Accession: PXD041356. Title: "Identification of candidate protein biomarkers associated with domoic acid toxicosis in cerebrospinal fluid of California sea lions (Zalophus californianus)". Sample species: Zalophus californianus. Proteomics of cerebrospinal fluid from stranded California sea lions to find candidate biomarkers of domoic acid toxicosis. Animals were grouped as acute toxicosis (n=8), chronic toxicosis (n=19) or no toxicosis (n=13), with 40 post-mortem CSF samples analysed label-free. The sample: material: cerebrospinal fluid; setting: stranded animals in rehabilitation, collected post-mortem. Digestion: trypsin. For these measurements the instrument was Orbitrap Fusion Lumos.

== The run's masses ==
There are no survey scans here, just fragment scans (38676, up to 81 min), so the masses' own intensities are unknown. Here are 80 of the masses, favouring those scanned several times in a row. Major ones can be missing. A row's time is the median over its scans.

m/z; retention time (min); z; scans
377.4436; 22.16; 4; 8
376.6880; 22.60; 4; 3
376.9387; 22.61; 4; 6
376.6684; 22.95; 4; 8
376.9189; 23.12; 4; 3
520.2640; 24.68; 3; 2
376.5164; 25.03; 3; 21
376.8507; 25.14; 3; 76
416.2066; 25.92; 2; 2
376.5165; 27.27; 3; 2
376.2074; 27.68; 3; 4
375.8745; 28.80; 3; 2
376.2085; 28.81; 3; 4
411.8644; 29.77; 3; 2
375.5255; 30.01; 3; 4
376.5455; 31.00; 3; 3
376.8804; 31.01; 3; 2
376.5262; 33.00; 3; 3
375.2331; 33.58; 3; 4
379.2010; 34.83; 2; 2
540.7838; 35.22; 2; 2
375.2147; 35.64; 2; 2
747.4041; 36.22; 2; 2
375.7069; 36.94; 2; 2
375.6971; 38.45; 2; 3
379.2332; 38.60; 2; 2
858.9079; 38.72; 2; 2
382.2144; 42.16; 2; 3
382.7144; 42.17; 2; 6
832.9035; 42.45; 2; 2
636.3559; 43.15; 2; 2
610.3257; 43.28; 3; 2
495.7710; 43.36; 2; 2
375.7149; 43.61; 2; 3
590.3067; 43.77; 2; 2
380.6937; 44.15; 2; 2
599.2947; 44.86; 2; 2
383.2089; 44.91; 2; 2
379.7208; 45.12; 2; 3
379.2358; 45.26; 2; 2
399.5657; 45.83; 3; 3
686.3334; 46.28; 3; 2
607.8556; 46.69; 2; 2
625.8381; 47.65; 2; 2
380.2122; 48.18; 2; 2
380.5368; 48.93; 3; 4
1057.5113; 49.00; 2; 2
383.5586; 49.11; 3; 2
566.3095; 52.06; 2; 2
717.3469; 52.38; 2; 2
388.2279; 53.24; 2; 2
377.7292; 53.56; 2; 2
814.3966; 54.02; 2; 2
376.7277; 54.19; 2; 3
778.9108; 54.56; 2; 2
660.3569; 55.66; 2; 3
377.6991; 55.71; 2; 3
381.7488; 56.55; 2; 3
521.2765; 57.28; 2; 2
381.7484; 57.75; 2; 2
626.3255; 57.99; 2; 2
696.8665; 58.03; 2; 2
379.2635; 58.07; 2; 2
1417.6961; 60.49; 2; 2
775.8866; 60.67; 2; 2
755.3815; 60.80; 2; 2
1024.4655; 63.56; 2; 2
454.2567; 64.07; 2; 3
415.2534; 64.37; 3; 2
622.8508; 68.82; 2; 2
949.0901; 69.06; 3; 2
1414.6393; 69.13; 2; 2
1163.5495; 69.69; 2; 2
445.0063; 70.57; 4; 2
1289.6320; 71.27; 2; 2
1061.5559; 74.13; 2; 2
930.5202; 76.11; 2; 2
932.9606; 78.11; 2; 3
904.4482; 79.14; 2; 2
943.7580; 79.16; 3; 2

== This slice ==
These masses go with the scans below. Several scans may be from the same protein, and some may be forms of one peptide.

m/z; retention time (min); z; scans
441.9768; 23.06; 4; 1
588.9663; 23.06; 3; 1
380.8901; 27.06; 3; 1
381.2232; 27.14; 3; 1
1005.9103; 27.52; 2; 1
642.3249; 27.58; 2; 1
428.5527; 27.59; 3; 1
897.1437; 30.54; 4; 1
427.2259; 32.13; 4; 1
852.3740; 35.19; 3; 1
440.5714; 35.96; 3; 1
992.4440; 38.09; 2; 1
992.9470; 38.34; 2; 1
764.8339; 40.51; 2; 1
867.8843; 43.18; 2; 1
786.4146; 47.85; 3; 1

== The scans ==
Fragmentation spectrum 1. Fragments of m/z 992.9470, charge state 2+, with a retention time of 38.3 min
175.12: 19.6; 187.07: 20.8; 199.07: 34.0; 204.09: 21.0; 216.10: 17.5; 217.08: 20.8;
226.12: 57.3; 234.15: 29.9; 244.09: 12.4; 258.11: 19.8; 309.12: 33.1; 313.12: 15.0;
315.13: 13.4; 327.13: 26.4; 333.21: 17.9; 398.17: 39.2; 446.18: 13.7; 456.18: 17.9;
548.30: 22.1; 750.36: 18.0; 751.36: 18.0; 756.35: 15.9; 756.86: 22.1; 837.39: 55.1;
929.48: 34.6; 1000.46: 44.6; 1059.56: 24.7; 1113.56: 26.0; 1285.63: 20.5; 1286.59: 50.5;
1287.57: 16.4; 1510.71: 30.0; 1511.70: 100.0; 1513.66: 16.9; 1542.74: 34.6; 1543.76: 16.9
Peak identities: 187.07 b2 | 216.10 int. GAS | 234.15 y2 | 258.11 b3 | 327.13 b4-H2O | 333.21 y3 | 398.17 int. PQGD | 456.18 b5-H2O | 548.30 y5 | 750.36 y7 | 751.36 y7 isotope | 837.39 y8 | 1000.46 y9 | 1113.56 y10 | 1510.71 y14 | 1511.70 y14 isotope
Likeliest peptide: EGASEPQGDLYSSDSQVSK isolated at M+1
Confidence: fairly confident
Alternatives: EGASEPQ(deam)GDLYSSDSQVSK - doubtful
Source protein: Secretogranin-1 (CHGB, A0A6J2FIW5)

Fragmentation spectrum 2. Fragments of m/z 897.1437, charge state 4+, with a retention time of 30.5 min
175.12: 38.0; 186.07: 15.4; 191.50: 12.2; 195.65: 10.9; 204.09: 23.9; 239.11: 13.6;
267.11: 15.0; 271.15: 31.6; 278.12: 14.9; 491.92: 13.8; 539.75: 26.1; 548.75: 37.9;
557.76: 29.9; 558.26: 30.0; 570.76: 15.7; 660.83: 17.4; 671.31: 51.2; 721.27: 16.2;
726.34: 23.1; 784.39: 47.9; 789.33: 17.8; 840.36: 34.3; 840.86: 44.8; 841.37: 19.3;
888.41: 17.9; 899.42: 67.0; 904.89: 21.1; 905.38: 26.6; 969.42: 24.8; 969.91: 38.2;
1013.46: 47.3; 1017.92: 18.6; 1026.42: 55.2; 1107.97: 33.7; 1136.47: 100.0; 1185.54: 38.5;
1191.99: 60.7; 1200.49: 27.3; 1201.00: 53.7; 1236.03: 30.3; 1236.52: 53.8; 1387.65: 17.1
Peak identities: 175.12 y1 | 239.11 int. HE-CO | 267.11 int. HE | 271.15 b2 | 278.12 int. YN | 548.75 b10-H2O^2 | 557.76 b10^2 | 558.26 b10^2 isotope | 671.31 b6 | 726.34 y6 | 784.39 b7 | 840.36 y14^2 | 840.86 y14^2 isotope | 899.42 b8 | 904.89 y15^2 | 969.42 y16^2 | 1013.46 b9 | 1017.92 y17-NH3^2 | 1026.42 y17^2 | 1107.97 y18^2 | 1136.47 y19^2 | 1185.54 b11 | 1191.99 y20-NH3^2 | 1200.49 y20^2 | 1201.00 y20^2 isotope | 1236.03 y21^2 | 1236.52 y21^2 isotope
Likeliest peptide: NRPSSELDNTAQGYNEESEEERGHEGGYHHR isolated at M+1
Confidence: confident
Source protein: Secretogranin-1 (CHGB, A0A6J2FIW5)

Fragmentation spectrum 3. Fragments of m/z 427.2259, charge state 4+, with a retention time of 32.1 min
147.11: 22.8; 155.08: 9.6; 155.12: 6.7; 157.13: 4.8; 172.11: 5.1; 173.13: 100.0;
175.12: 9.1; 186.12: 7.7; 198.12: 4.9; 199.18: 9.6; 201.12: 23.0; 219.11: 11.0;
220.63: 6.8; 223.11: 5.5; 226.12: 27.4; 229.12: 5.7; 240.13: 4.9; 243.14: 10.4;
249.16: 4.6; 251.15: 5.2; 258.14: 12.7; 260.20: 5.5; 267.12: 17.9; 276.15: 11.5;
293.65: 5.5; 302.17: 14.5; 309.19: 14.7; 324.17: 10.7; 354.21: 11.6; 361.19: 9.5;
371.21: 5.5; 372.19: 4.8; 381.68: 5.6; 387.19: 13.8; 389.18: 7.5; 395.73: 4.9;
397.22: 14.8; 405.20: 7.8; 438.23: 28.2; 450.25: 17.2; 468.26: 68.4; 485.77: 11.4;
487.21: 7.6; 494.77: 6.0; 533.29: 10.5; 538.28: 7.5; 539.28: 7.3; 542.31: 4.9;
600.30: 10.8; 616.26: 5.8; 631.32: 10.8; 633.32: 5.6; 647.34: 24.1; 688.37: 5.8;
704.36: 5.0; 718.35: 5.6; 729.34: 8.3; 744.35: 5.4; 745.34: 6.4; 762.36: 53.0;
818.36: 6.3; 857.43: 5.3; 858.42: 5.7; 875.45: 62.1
Peak identities: 147.11 y1 | 155.08 int. PG | 173.13 int. SI-CO | 186.12 int. GK | 201.12 int. SI | 226.12 b3-NH3 | 229.12 int. LD | 243.14 b3 | 258.14 y2-H2O | 276.15 y2 | 324.17 y5^2 | 354.21 int. KPGA | 372.19 int. NKE | 381.68 y6^2 | 387.19 y3-H2O | 389.18 int. PGAY | 397.22 b5 | 405.20 y3 | 438.23 y7^2 | 450.25 b6-H2O | 468.26 b6 | 487.21 int. DNKE | 494.77 y8^2 | 533.29 y4 | 538.28 y9^2 | 631.32 b7 | 647.34 y5 | 718.35 b8 | 744.35 y6-H2O | 762.36 y6 | 857.43 y7-H2O | 858.42 y7-NH3 | 875.45 y7
Likeliest peptide: GGKPGAYSILDNKEEK
Confidence: confident
Source protein: Secretogranin-1 (CHGB, A0A6J2FIW5)

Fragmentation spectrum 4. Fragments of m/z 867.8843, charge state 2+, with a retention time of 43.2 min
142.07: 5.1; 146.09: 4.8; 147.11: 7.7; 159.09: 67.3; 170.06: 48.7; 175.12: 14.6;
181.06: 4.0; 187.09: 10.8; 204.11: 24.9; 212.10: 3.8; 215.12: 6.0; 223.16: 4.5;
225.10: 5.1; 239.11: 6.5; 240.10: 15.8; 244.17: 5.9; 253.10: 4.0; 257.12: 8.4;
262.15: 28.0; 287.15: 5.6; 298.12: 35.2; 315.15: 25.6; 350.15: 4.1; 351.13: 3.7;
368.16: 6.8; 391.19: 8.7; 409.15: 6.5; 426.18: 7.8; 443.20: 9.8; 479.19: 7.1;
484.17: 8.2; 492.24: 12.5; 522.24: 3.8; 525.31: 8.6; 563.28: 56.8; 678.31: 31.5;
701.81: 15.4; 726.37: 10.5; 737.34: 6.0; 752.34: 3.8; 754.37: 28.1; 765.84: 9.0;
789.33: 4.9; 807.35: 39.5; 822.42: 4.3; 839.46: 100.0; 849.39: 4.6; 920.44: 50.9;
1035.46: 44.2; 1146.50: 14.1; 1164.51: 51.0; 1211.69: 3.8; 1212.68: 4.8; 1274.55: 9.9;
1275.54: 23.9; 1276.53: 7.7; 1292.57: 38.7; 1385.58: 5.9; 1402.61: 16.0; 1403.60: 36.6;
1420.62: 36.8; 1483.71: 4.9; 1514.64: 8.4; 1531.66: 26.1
Peak identities: 159.09 Imm-W | 175.12 y1 | 257.12 int. QQ | 262.15 y2 | 287.15 a2 | 298.12 b2-NH3 | 315.15 b2 | 391.19 y3 | 426.18 b3-NH3 | 443.20 b3 | 492.24 y4 | 563.28 y5 | 678.31 y6 | 701.81 y12-H2O^2 | 765.84 y13-H2O^2 | 807.35 y7 | 920.44 y8 | 1035.46 y9 | 1146.50 y10-H2O | 1164.51 y10 | 1274.55 y11-H2O | 1275.54 y11-NH3 | 1292.57 y11 | 1402.61 y12-H2O | 1403.60 y12-NH3 | 1420.62 y12 | 1531.66 y13-NH3
Likeliest peptide: WQQQEDLEDATESR
Confidence: confident
Source protein: Secretogranin-1 (CHGB, A0A6J2FIW5)

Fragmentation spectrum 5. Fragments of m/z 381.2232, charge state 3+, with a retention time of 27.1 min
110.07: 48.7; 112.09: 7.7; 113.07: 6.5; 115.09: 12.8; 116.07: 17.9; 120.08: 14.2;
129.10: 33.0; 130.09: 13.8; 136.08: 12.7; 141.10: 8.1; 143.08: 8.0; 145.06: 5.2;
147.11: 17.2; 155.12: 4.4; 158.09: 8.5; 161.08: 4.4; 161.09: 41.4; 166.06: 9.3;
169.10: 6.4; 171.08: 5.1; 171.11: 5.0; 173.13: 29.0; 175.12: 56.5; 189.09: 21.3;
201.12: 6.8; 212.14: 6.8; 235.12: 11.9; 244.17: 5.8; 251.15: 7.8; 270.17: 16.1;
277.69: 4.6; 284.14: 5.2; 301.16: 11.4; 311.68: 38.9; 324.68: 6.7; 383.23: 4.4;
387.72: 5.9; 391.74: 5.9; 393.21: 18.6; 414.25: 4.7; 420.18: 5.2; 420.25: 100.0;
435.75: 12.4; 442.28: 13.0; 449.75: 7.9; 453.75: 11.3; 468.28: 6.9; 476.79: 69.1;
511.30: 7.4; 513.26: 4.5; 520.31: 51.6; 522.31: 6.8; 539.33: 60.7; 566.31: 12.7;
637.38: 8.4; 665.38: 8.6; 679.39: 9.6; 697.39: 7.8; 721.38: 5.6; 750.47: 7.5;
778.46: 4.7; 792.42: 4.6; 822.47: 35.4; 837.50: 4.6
Peak identities: 112.09 Imm-R-NH3 | 141.10 int. PA-CO | 145.06 int. GS | 158.09 y1-NH3 | 161.09 a2 | 169.10 int. PA | 171.08 b2-H2O | 171.11 int. IG | 173.13 int. SI-CO | 175.12 y1 | 189.09 b2 | 201.12 int. SI | 270.17 y5^2 | 301.16 int. GSR | 391.74 y7^2 | 420.25 y8^2 | 442.28 y4 | 468.28 y9-NH3^2 | 476.79 y9^2 | 511.30 y10-H2O^2 | 520.31 y10^2 | 522.31 y5-NH3 | 539.33 y5 | 822.47 y8-NH3
Likeliest peptide: TSIGSRPPAVR isolated at M+1
Confidence: confident
Source protein: FSD1-like protein isoform X1 (FSD1L, A0A6J2EPE5)

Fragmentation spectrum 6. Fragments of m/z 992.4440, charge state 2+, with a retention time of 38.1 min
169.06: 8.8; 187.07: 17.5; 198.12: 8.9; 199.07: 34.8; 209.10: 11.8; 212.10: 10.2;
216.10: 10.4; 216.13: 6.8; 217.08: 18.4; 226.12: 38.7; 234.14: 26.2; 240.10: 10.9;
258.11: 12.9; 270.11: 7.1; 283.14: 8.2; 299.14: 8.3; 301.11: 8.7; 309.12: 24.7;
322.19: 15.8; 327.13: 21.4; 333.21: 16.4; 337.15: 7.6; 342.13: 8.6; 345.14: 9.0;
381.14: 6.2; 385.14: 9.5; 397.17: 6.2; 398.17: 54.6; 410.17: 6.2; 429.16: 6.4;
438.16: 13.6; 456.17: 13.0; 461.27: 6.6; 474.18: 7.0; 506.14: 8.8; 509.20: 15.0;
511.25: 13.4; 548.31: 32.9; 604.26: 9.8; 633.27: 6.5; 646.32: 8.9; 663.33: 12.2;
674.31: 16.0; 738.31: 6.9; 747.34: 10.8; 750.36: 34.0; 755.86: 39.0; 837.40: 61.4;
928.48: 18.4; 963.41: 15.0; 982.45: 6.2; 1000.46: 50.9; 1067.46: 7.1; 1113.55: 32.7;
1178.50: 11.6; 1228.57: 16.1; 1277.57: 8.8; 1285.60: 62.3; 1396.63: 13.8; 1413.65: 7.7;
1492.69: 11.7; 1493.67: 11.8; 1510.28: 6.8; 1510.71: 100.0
Peak identities: 169.06 b2-H2O | 187.07 b2 | 198.12 int. PQ-CO | 199.07 int. SE-H2O | 216.10 int. SQ | 216.13 y2-H2O | 217.08 int. SE | 226.12 int. PQ | 234.14 y2 | 240.10 b3-H2O | 258.11 b3 | 283.14 int. PQG | 301.11 int. QGD | 327.13 b4-H2O | 333.21 y3 | 345.14 b4 | 398.17 int. PQGD | 456.17 b5-H2O | 461.27 y4 | 474.18 b5 | 511.25 int. PQGDL | 548.31 y5 | 663.33 y6 | 674.31 int. PQGDLY | 738.31 b8-H2O | 747.34 y14-NH3^2 | 750.36 y7 | 755.86 y14^2 | 837.40 y8 | 982.45 y9-H2O | 1000.46 y9 | 1113.55 y10 | 1228.57 y11 | 1285.60 y12 | 1396.63 y13-NH3 | 1413.65 y13 | 1492.69 y14-H2O | 1493.67 y14-NH3 | 1510.71 y14
Likeliest peptide: EGASEPQGDLYSSDSQVSK
Confidence: confident
Source protein: Secretogranin-1 (CHGB, A0A6J2FIW5)

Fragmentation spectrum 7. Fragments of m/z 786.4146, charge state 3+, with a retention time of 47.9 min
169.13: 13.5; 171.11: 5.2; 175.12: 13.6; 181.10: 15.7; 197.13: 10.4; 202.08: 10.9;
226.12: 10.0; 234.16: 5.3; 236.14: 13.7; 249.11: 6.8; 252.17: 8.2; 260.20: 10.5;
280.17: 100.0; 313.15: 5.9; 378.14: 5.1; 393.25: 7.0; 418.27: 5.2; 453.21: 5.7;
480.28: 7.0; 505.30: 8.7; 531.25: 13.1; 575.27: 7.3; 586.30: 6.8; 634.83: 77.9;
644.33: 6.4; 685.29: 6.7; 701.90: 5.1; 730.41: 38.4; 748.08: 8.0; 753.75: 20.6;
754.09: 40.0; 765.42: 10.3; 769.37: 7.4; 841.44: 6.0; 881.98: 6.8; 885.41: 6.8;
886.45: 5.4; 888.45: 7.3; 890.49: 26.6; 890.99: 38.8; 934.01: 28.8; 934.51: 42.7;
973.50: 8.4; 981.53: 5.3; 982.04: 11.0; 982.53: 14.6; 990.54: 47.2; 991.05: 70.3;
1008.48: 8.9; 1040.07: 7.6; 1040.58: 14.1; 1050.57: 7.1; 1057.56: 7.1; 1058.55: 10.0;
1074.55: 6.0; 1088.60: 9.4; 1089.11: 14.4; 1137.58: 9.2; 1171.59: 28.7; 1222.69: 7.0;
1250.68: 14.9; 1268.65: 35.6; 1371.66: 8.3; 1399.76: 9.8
Peak identities: none made
Likeliest peptide: no confident match

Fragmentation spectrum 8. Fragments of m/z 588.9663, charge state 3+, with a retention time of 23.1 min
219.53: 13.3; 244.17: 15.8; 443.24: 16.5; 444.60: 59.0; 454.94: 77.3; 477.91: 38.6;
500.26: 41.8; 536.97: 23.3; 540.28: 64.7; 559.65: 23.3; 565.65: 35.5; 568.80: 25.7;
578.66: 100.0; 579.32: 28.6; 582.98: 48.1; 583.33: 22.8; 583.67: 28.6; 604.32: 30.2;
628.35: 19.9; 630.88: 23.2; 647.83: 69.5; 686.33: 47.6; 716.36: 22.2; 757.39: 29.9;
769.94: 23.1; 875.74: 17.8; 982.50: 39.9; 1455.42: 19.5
Peak identities: 477.91 y13^3 | 500.26 y4 | 540.28 y9^2 | 568.80 y10^2 | 604.32 y11^2 | 628.35 y5 | 647.83 y12^2 | 686.33 b7 | 716.36 y13^2 | 757.39 y6 | 982.50 y8
Likeliest peptide: YGLHSAGPPQEKTHSR
Confidence: confident
Source protein: Secretogranin-1 (CHGB, A0A6J2FIW5)

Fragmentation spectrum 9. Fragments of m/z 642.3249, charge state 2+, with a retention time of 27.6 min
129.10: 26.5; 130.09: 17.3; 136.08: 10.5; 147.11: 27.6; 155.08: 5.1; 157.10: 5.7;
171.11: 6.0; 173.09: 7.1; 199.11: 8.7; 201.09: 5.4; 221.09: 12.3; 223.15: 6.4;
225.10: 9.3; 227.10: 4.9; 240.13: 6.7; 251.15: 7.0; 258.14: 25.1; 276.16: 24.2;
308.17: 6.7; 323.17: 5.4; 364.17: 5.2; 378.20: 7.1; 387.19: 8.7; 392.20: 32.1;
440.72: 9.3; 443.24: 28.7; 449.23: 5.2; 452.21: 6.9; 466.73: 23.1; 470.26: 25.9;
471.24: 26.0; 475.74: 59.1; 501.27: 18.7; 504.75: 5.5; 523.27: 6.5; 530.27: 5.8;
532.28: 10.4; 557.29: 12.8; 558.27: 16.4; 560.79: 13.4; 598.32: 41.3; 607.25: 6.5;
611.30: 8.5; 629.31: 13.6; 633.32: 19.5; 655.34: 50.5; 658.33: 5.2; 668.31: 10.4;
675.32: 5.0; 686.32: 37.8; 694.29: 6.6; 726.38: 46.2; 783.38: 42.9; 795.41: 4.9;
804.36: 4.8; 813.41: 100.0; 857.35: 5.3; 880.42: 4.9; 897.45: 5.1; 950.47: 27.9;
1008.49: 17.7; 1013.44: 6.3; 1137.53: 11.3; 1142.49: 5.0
Against scan 8, the neutral mass is about 481.24 Da lighter. Shared peaks include scan 8's b7. Shifted by that mass, divided by the ion's charge: scan 8's y5 to 147.11 (y1 here), y6 to 276.16 (y2 here), y8 to 501.27 (y4 here), y13^2 to 475.74 (y9^2 here).
Peak identities: 129.10 y1-H2O | 130.09 y1-NH3 | 136.08 Imm-Y | 147.11 y1 | 155.08 int. GP | 171.11 int. GL | 221.09 b2 | 223.15 int. LH-CO | 225.10 int. HS | 251.15 int. LH | 258.14 y2-H2O | 276.16 y2 | 308.17 int. GLH | 323.17 int. PPQ | 387.19 y3-NH3 | 392.20 b8^2 | 440.72 b9^2 | 443.24 a4 | 452.21 int. PPQE | 466.73 y9-H2O^2 | 471.24 b4 | 475.74 y9^2 | 501.27 y4 | 504.75 b10^2 | 523.27 y10-H2O^2 | 530.27 a5 | 532.28 y10^2 | 558.27 b5 | 560.79 y11^2 | 598.32 y5 | 611.30 b6-H2O | 629.31 b6 | 633.32 parent-H2O^2 | 655.34 y6 | 658.33 a7 | 668.31 b7-H2O | 686.32 b7 | 726.38 y7 | 783.38 b8 | 813.41 y8 | 880.42 b9 | 950.47 y9 | 1008.49 b10 | 1137.53 b11
Likeliest peptide: YGLHSAGPPQEK
Confidence: confident
Source protein: Secretogranin-1 (CHGB, A0A6J2FIW5)

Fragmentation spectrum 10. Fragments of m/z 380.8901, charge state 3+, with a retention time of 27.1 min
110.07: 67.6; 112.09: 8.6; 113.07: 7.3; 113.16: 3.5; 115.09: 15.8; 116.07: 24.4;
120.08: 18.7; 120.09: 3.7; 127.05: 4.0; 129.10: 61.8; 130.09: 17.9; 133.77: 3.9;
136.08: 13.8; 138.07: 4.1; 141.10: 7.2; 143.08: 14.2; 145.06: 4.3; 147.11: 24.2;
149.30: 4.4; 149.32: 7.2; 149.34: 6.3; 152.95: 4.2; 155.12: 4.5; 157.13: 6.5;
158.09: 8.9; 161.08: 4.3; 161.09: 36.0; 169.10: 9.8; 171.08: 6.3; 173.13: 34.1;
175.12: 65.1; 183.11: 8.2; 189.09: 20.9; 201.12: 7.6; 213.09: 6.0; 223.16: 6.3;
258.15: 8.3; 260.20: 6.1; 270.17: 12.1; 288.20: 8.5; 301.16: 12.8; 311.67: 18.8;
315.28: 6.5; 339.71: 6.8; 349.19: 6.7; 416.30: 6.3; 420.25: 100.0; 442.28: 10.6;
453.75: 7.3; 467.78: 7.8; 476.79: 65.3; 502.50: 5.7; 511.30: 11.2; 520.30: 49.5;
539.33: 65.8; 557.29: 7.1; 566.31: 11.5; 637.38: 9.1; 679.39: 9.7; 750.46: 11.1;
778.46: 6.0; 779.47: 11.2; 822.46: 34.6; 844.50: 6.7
Peak identities: 112.09 Imm-R-NH3 | 127.05 int. GS-H2O | 141.10 int. PA-CO | 145.06 int. GS | 158.09 y1-NH3 | 161.09 a2 | 169.10 int. PA | 171.08 b2-H2O | 173.13 int. SI-CO | 175.12 y1 | 183.11 int. SI-H2O | 189.09 b2 | 201.12 int. SI | 258.15 int. SIG | 270.17 y5^2 | 301.16 int. GSR | 339.71 y6-NH3^2 | 420.25 y8^2 | 442.28 y4 | 467.78 y9-H2O^2 | 476.79 y9^2 | 511.30 y10-H2O^2 | 520.30 y10^2 | 539.33 y5 | 822.46 y8-NH3
Likeliest peptide: TSIGSRPPAVR
Confidence: confident
Source protein: FSD1-like protein isoform X1 (FSD1L, A0A6J2EPE5)

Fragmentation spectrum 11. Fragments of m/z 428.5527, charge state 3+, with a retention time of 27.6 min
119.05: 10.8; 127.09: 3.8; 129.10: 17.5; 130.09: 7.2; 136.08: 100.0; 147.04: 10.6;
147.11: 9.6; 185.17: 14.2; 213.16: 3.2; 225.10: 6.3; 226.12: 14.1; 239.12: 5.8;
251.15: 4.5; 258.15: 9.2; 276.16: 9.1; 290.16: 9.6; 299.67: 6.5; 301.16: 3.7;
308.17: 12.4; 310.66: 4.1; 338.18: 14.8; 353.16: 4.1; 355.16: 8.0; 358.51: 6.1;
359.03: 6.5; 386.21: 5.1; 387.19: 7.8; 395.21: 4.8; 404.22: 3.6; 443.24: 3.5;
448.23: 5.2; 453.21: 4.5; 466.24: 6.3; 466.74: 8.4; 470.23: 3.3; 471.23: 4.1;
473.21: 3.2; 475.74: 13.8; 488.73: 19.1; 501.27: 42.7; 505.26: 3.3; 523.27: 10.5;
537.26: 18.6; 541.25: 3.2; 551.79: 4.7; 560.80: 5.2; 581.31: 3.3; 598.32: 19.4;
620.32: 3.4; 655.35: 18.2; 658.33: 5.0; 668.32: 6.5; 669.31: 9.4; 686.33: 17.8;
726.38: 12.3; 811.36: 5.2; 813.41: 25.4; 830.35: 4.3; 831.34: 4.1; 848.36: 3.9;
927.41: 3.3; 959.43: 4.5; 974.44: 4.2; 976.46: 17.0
Same neutral mass as scan 9, at another charge and at about the same time. The peaks in common include scan 9's y2, y4, y5, y6, y7, y8, y9^2 and y11^2.
Peak identities: 129.10 y1-H2O | 130.09 y1-NH3 | 136.08 Imm-Y | 147.11 y1 | 225.10 int. HS | 226.12 int. PQ | 251.15 int. LH | 258.15 y2-H2O | 276.16 y2 | 299.67 y5^2 | 308.17 int. GLH | 338.18 int. LHS | 353.16 int. HSAG | 355.16 int. PQE | 386.21 y3-H2O | 387.19 y3-NH3 | 395.21 int. GLHS | 404.22 y3 | 466.74 y9-H2O^2 | 475.74 y9^2 | 501.27 y4 | 551.79 y11-H2O^2 | 560.80 y11^2 | 598.32 y5 | 655.35 y6 | 658.33 a7 | 668.32 b7-H2O | 686.33 b7 | 726.38 y7 | 813.41 y8
Likeliest peptide: YGLHSAGPPQEK
Confidence: confident
Source protein: Secretogranin-1 (CHGB, A0A6J2FIW5)

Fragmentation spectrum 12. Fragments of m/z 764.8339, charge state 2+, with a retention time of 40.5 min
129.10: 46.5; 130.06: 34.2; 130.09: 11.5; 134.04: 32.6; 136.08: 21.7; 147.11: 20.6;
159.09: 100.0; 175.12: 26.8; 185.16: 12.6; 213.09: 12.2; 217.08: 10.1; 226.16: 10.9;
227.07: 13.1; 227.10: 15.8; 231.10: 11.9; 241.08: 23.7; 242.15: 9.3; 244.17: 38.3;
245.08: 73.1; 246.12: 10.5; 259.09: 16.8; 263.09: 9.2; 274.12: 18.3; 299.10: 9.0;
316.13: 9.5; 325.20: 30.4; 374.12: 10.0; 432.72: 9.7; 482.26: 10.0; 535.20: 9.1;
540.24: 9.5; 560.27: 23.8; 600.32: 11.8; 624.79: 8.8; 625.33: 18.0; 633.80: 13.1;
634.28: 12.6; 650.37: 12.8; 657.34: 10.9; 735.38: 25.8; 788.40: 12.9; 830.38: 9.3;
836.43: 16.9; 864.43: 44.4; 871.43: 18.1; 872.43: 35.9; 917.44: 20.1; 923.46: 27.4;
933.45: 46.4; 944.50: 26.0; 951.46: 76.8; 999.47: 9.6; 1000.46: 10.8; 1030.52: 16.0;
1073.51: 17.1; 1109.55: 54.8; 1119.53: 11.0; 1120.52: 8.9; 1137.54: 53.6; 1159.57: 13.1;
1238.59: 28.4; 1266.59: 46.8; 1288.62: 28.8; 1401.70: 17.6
Peak identities: 134.04 y1 | 159.09 Imm-W | 217.08 int. SE | 231.10 int. EE-CO | 241.08 int. EE-H2O | 245.08 y2-H2O | 246.12 int. SW-CO | 259.09 int. EE | 263.09 y2 | 274.12 int. SW | 316.13 int. WE | 325.20 b3 | 374.12 y3-H2O | 432.72 b8^2 | 560.27 b10-H2O^2 | 624.79 b11-H2O^2 | 633.80 b11^2 | 735.38 b7 | 836.43 a8 | 864.43 b8 | 923.46 a9 | 933.45 b9-H2O | 951.46 b9 | 1109.55 a10 | 1119.53 b10-H2O | 1120.52 b10-NH3 | 1137.54 b10 | 1238.59 a11 | 1266.59 b11
Likeliest peptide: APRPPSEESWEED
Confidence: confident
Source protein: Secretogranin-1 (CHGB, A0A6J2FIW5)

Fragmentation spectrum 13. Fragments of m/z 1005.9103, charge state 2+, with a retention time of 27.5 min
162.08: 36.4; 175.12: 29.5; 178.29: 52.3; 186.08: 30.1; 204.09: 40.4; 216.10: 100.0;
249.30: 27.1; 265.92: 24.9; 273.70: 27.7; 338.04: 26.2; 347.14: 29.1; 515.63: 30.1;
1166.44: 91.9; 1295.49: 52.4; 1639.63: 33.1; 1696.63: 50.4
Peak identities: 175.12 y1 | 216.10 b2 | 1166.44 y10 | 1295.49 y11 | 1639.63 y14 | 1696.63 y15
Likeliest peptide: SQVGSQEESEESEEDADR
Confidence: fairly confident
Source protein: Secretogranin-1 (CHGB, A0A6J2FIW5)

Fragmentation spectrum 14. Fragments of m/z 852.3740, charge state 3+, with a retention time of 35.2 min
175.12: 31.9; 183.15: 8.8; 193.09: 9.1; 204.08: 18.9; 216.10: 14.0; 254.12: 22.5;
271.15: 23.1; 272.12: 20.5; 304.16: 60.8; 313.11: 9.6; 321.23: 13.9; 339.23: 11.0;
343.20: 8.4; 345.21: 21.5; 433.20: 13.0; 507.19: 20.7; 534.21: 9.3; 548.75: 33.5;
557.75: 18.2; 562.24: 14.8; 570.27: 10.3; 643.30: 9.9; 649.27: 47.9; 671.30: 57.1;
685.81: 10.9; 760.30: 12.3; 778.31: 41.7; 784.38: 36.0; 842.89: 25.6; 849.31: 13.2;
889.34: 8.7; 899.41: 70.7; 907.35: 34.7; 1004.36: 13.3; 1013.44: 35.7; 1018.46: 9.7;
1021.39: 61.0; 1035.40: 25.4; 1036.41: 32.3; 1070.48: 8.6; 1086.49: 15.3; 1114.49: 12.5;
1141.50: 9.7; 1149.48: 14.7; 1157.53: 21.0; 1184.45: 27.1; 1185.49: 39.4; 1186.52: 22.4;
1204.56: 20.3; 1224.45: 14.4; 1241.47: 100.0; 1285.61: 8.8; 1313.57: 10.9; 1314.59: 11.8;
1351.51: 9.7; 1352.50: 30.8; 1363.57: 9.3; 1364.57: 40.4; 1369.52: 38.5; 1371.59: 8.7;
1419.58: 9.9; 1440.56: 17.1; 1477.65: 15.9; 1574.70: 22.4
Peak identities: 175.12 y1 | 216.10 int. NT | 254.12 b2-NH3 | 271.15 b2 | 272.12 int. PSS | 304.16 y2 | 433.20 y3 | 548.75 b10-H2O^2 | 557.75 b10^2 | 562.24 y4 | 643.30 a6 | 649.27 y5 | 671.30 b6 | 685.81 b13^2 | 760.30 y6-H2O | 778.31 y6 | 784.38 b7 | 889.34 y7-H2O | 899.41 b8 | 907.35 y7 | 1004.36 y8-NH3 | 1013.44 b9 | 1021.39 y8 | 1114.49 b10 | 1184.45 y9 | 1224.45 y10-NH3 | 1241.47 y10 | 1313.57 b12 | 1314.59 b12 isotope | 1351.51 y11-H2O | 1352.50 y11-NH3 | 1369.52 y11 | 1440.56 y12
Likeliest peptide: NRPSSELDNTAQGYNEESEEER isolated at M+1
Confidence: confident
Source protein: Secretogranin-1 (CHGB, A0A6J2FIW5)

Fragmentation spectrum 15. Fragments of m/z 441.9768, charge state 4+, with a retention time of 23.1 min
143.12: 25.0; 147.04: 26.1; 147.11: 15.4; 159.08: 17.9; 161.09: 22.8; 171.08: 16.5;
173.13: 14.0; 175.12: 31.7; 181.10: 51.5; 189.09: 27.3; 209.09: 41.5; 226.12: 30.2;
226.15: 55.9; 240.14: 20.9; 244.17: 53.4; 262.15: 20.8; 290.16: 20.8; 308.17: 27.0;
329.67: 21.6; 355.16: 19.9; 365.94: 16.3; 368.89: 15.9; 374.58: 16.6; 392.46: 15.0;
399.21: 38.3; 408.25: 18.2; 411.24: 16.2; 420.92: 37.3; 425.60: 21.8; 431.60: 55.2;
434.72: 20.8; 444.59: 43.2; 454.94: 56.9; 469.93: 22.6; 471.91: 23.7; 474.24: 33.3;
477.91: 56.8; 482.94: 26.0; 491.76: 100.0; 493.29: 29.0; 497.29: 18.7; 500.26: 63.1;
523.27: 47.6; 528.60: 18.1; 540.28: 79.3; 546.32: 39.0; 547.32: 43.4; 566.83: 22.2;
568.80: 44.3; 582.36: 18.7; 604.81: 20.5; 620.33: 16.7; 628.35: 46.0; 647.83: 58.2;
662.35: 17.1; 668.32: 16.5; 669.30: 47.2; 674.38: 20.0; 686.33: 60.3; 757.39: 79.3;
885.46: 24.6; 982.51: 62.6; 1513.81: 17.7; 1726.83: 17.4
Same neutral mass as scan 8, in a different charge state and at about the same time. Shared peaks include that scan's y4, y5, y6, y8, y9^2, y10^2, y12^2 and y13^3.
Peak identities: 175.12 y1 | 226.12 int. AGP | 262.15 y2 | 308.17 int. GLH | 355.16 int. PQE | 399.21 y3 | 434.72 y7-NH3^2 | 477.91 y13^3 | 491.76 y8^2 | 500.26 y4 | 540.28 y9^2 | 568.80 y10^2 | 628.35 y5 | 647.83 y12^2 | 668.32 b7-H2O | 686.33 b7 | 757.39 y6 | 885.46 y7 | 982.51 y8
Likeliest peptide: YGLHSAGPPQEKTHSR
Confidence: confident
Source protein: Secretogranin-1 (CHGB, A0A6J2FIW5)

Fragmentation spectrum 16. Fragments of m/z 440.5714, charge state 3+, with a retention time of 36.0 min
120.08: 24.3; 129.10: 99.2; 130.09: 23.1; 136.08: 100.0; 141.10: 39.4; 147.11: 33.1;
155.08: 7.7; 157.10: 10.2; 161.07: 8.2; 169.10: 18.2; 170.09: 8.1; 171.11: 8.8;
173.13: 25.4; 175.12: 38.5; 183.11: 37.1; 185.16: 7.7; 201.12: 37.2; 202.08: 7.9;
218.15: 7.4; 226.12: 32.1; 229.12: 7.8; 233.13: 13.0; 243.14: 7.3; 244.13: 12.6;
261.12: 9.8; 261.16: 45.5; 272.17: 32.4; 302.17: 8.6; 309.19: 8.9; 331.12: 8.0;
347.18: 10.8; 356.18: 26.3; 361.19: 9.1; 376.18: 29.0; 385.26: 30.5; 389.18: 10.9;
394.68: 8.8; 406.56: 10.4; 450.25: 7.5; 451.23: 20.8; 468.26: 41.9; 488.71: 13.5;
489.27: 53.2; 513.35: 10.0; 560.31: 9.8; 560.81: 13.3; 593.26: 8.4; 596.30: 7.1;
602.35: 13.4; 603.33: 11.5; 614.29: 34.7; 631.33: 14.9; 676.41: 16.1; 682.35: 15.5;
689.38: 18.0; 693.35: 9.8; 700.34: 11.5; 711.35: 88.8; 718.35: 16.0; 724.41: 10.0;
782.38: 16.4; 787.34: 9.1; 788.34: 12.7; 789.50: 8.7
Compared with scan 3, the neutral mass is about 386.18 Da lighter. Recurring here: scan 3's b3, b6, b7, b8 and y1. Moved by the same mass: that scan's y5 to 261.16 (y2 here), y6 to 376.18 (y3 here), y7 to 489.27 (y4 here).
Peak identities: 129.10 y1-H2O | 130.09 y1-NH3 | 136.08 Imm-Y | 147.11 y1 | 226.12 b3-NH3 | 243.14 b3 | 244.13 y2-NH3 | 261.16 y2 | 376.18 y3 | 389.18 int. PGAY | 450.25 b6-H2O | 451.23 b6-NH3 | 468.26 b6 | 489.27 y4 | 602.35 y5 | 603.33 y11^2 | 614.29 b7-NH3 | 631.33 b7 | 689.38 y6 | 700.34 b8-H2O | 718.35 b8
Likeliest peptide: GGKPGAYSILDNK
Confidence: confident
Source protein: Secretogranin-1 (CHGB, A0A6J2FIW5)
Looks chimeric with: TPSNELYKPLR, 3+, precursor 439.91. Ions: 175.12 y1 | 385.26 y3 | 513.35 y4 | 676.41 y5 | 789.50 y6

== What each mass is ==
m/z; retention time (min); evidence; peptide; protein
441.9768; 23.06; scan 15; YGLHSAGPPQEKTHSR; CHGB
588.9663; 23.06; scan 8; YGLHSAGPPQEKTHSR; CHGB
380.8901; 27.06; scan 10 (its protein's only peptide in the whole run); TSIGSRPPAVR; FSD1L (rests on one peptide)
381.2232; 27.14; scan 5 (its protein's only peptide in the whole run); TSIGSRPPAVR isolated at M+1; FSD1L (rests on one peptide)
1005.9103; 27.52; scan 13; SQVGSQEESEESEEDADR; CHGB
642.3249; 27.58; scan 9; YGLHSAGPPQEK; CHGB
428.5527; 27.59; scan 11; YGLHSAGPPQEK; CHGB
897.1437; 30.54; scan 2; NRPSSELDNTAQGYNEESEEERGHEGGYHHR isolated at M+1; CHGB
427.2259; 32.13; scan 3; GGKPGAYSILDNKEEK; CHGB
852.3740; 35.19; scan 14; NRPSSELDNTAQGYNEESEEER isolated at M+1; CHGB
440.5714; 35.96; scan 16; GGKPGAYSILDNK; CHGB
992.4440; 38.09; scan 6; EGASEPQGDLYSSDSQVSK; CHGB
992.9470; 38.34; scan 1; EGASEPQGDLYSSDSQVSK isolated at M+1; CHGB
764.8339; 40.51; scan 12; APRPPSEESWEED; CHGB
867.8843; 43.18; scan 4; WQQQEDLEDATESR; CHGB
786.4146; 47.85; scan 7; unassigned; -

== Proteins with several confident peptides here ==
- Scans 1, 2, 3, 4, 6, 8, 9, 11, 12, 13, 14, 15 and 16: 10 peptides of Secretogranin-1 (CHGB, A0A6J2FIW5). These scans cover residues 125-143, 210-225, 248-265, 365-377, 380-410, 413-428 and 476-489 of its 670 residues.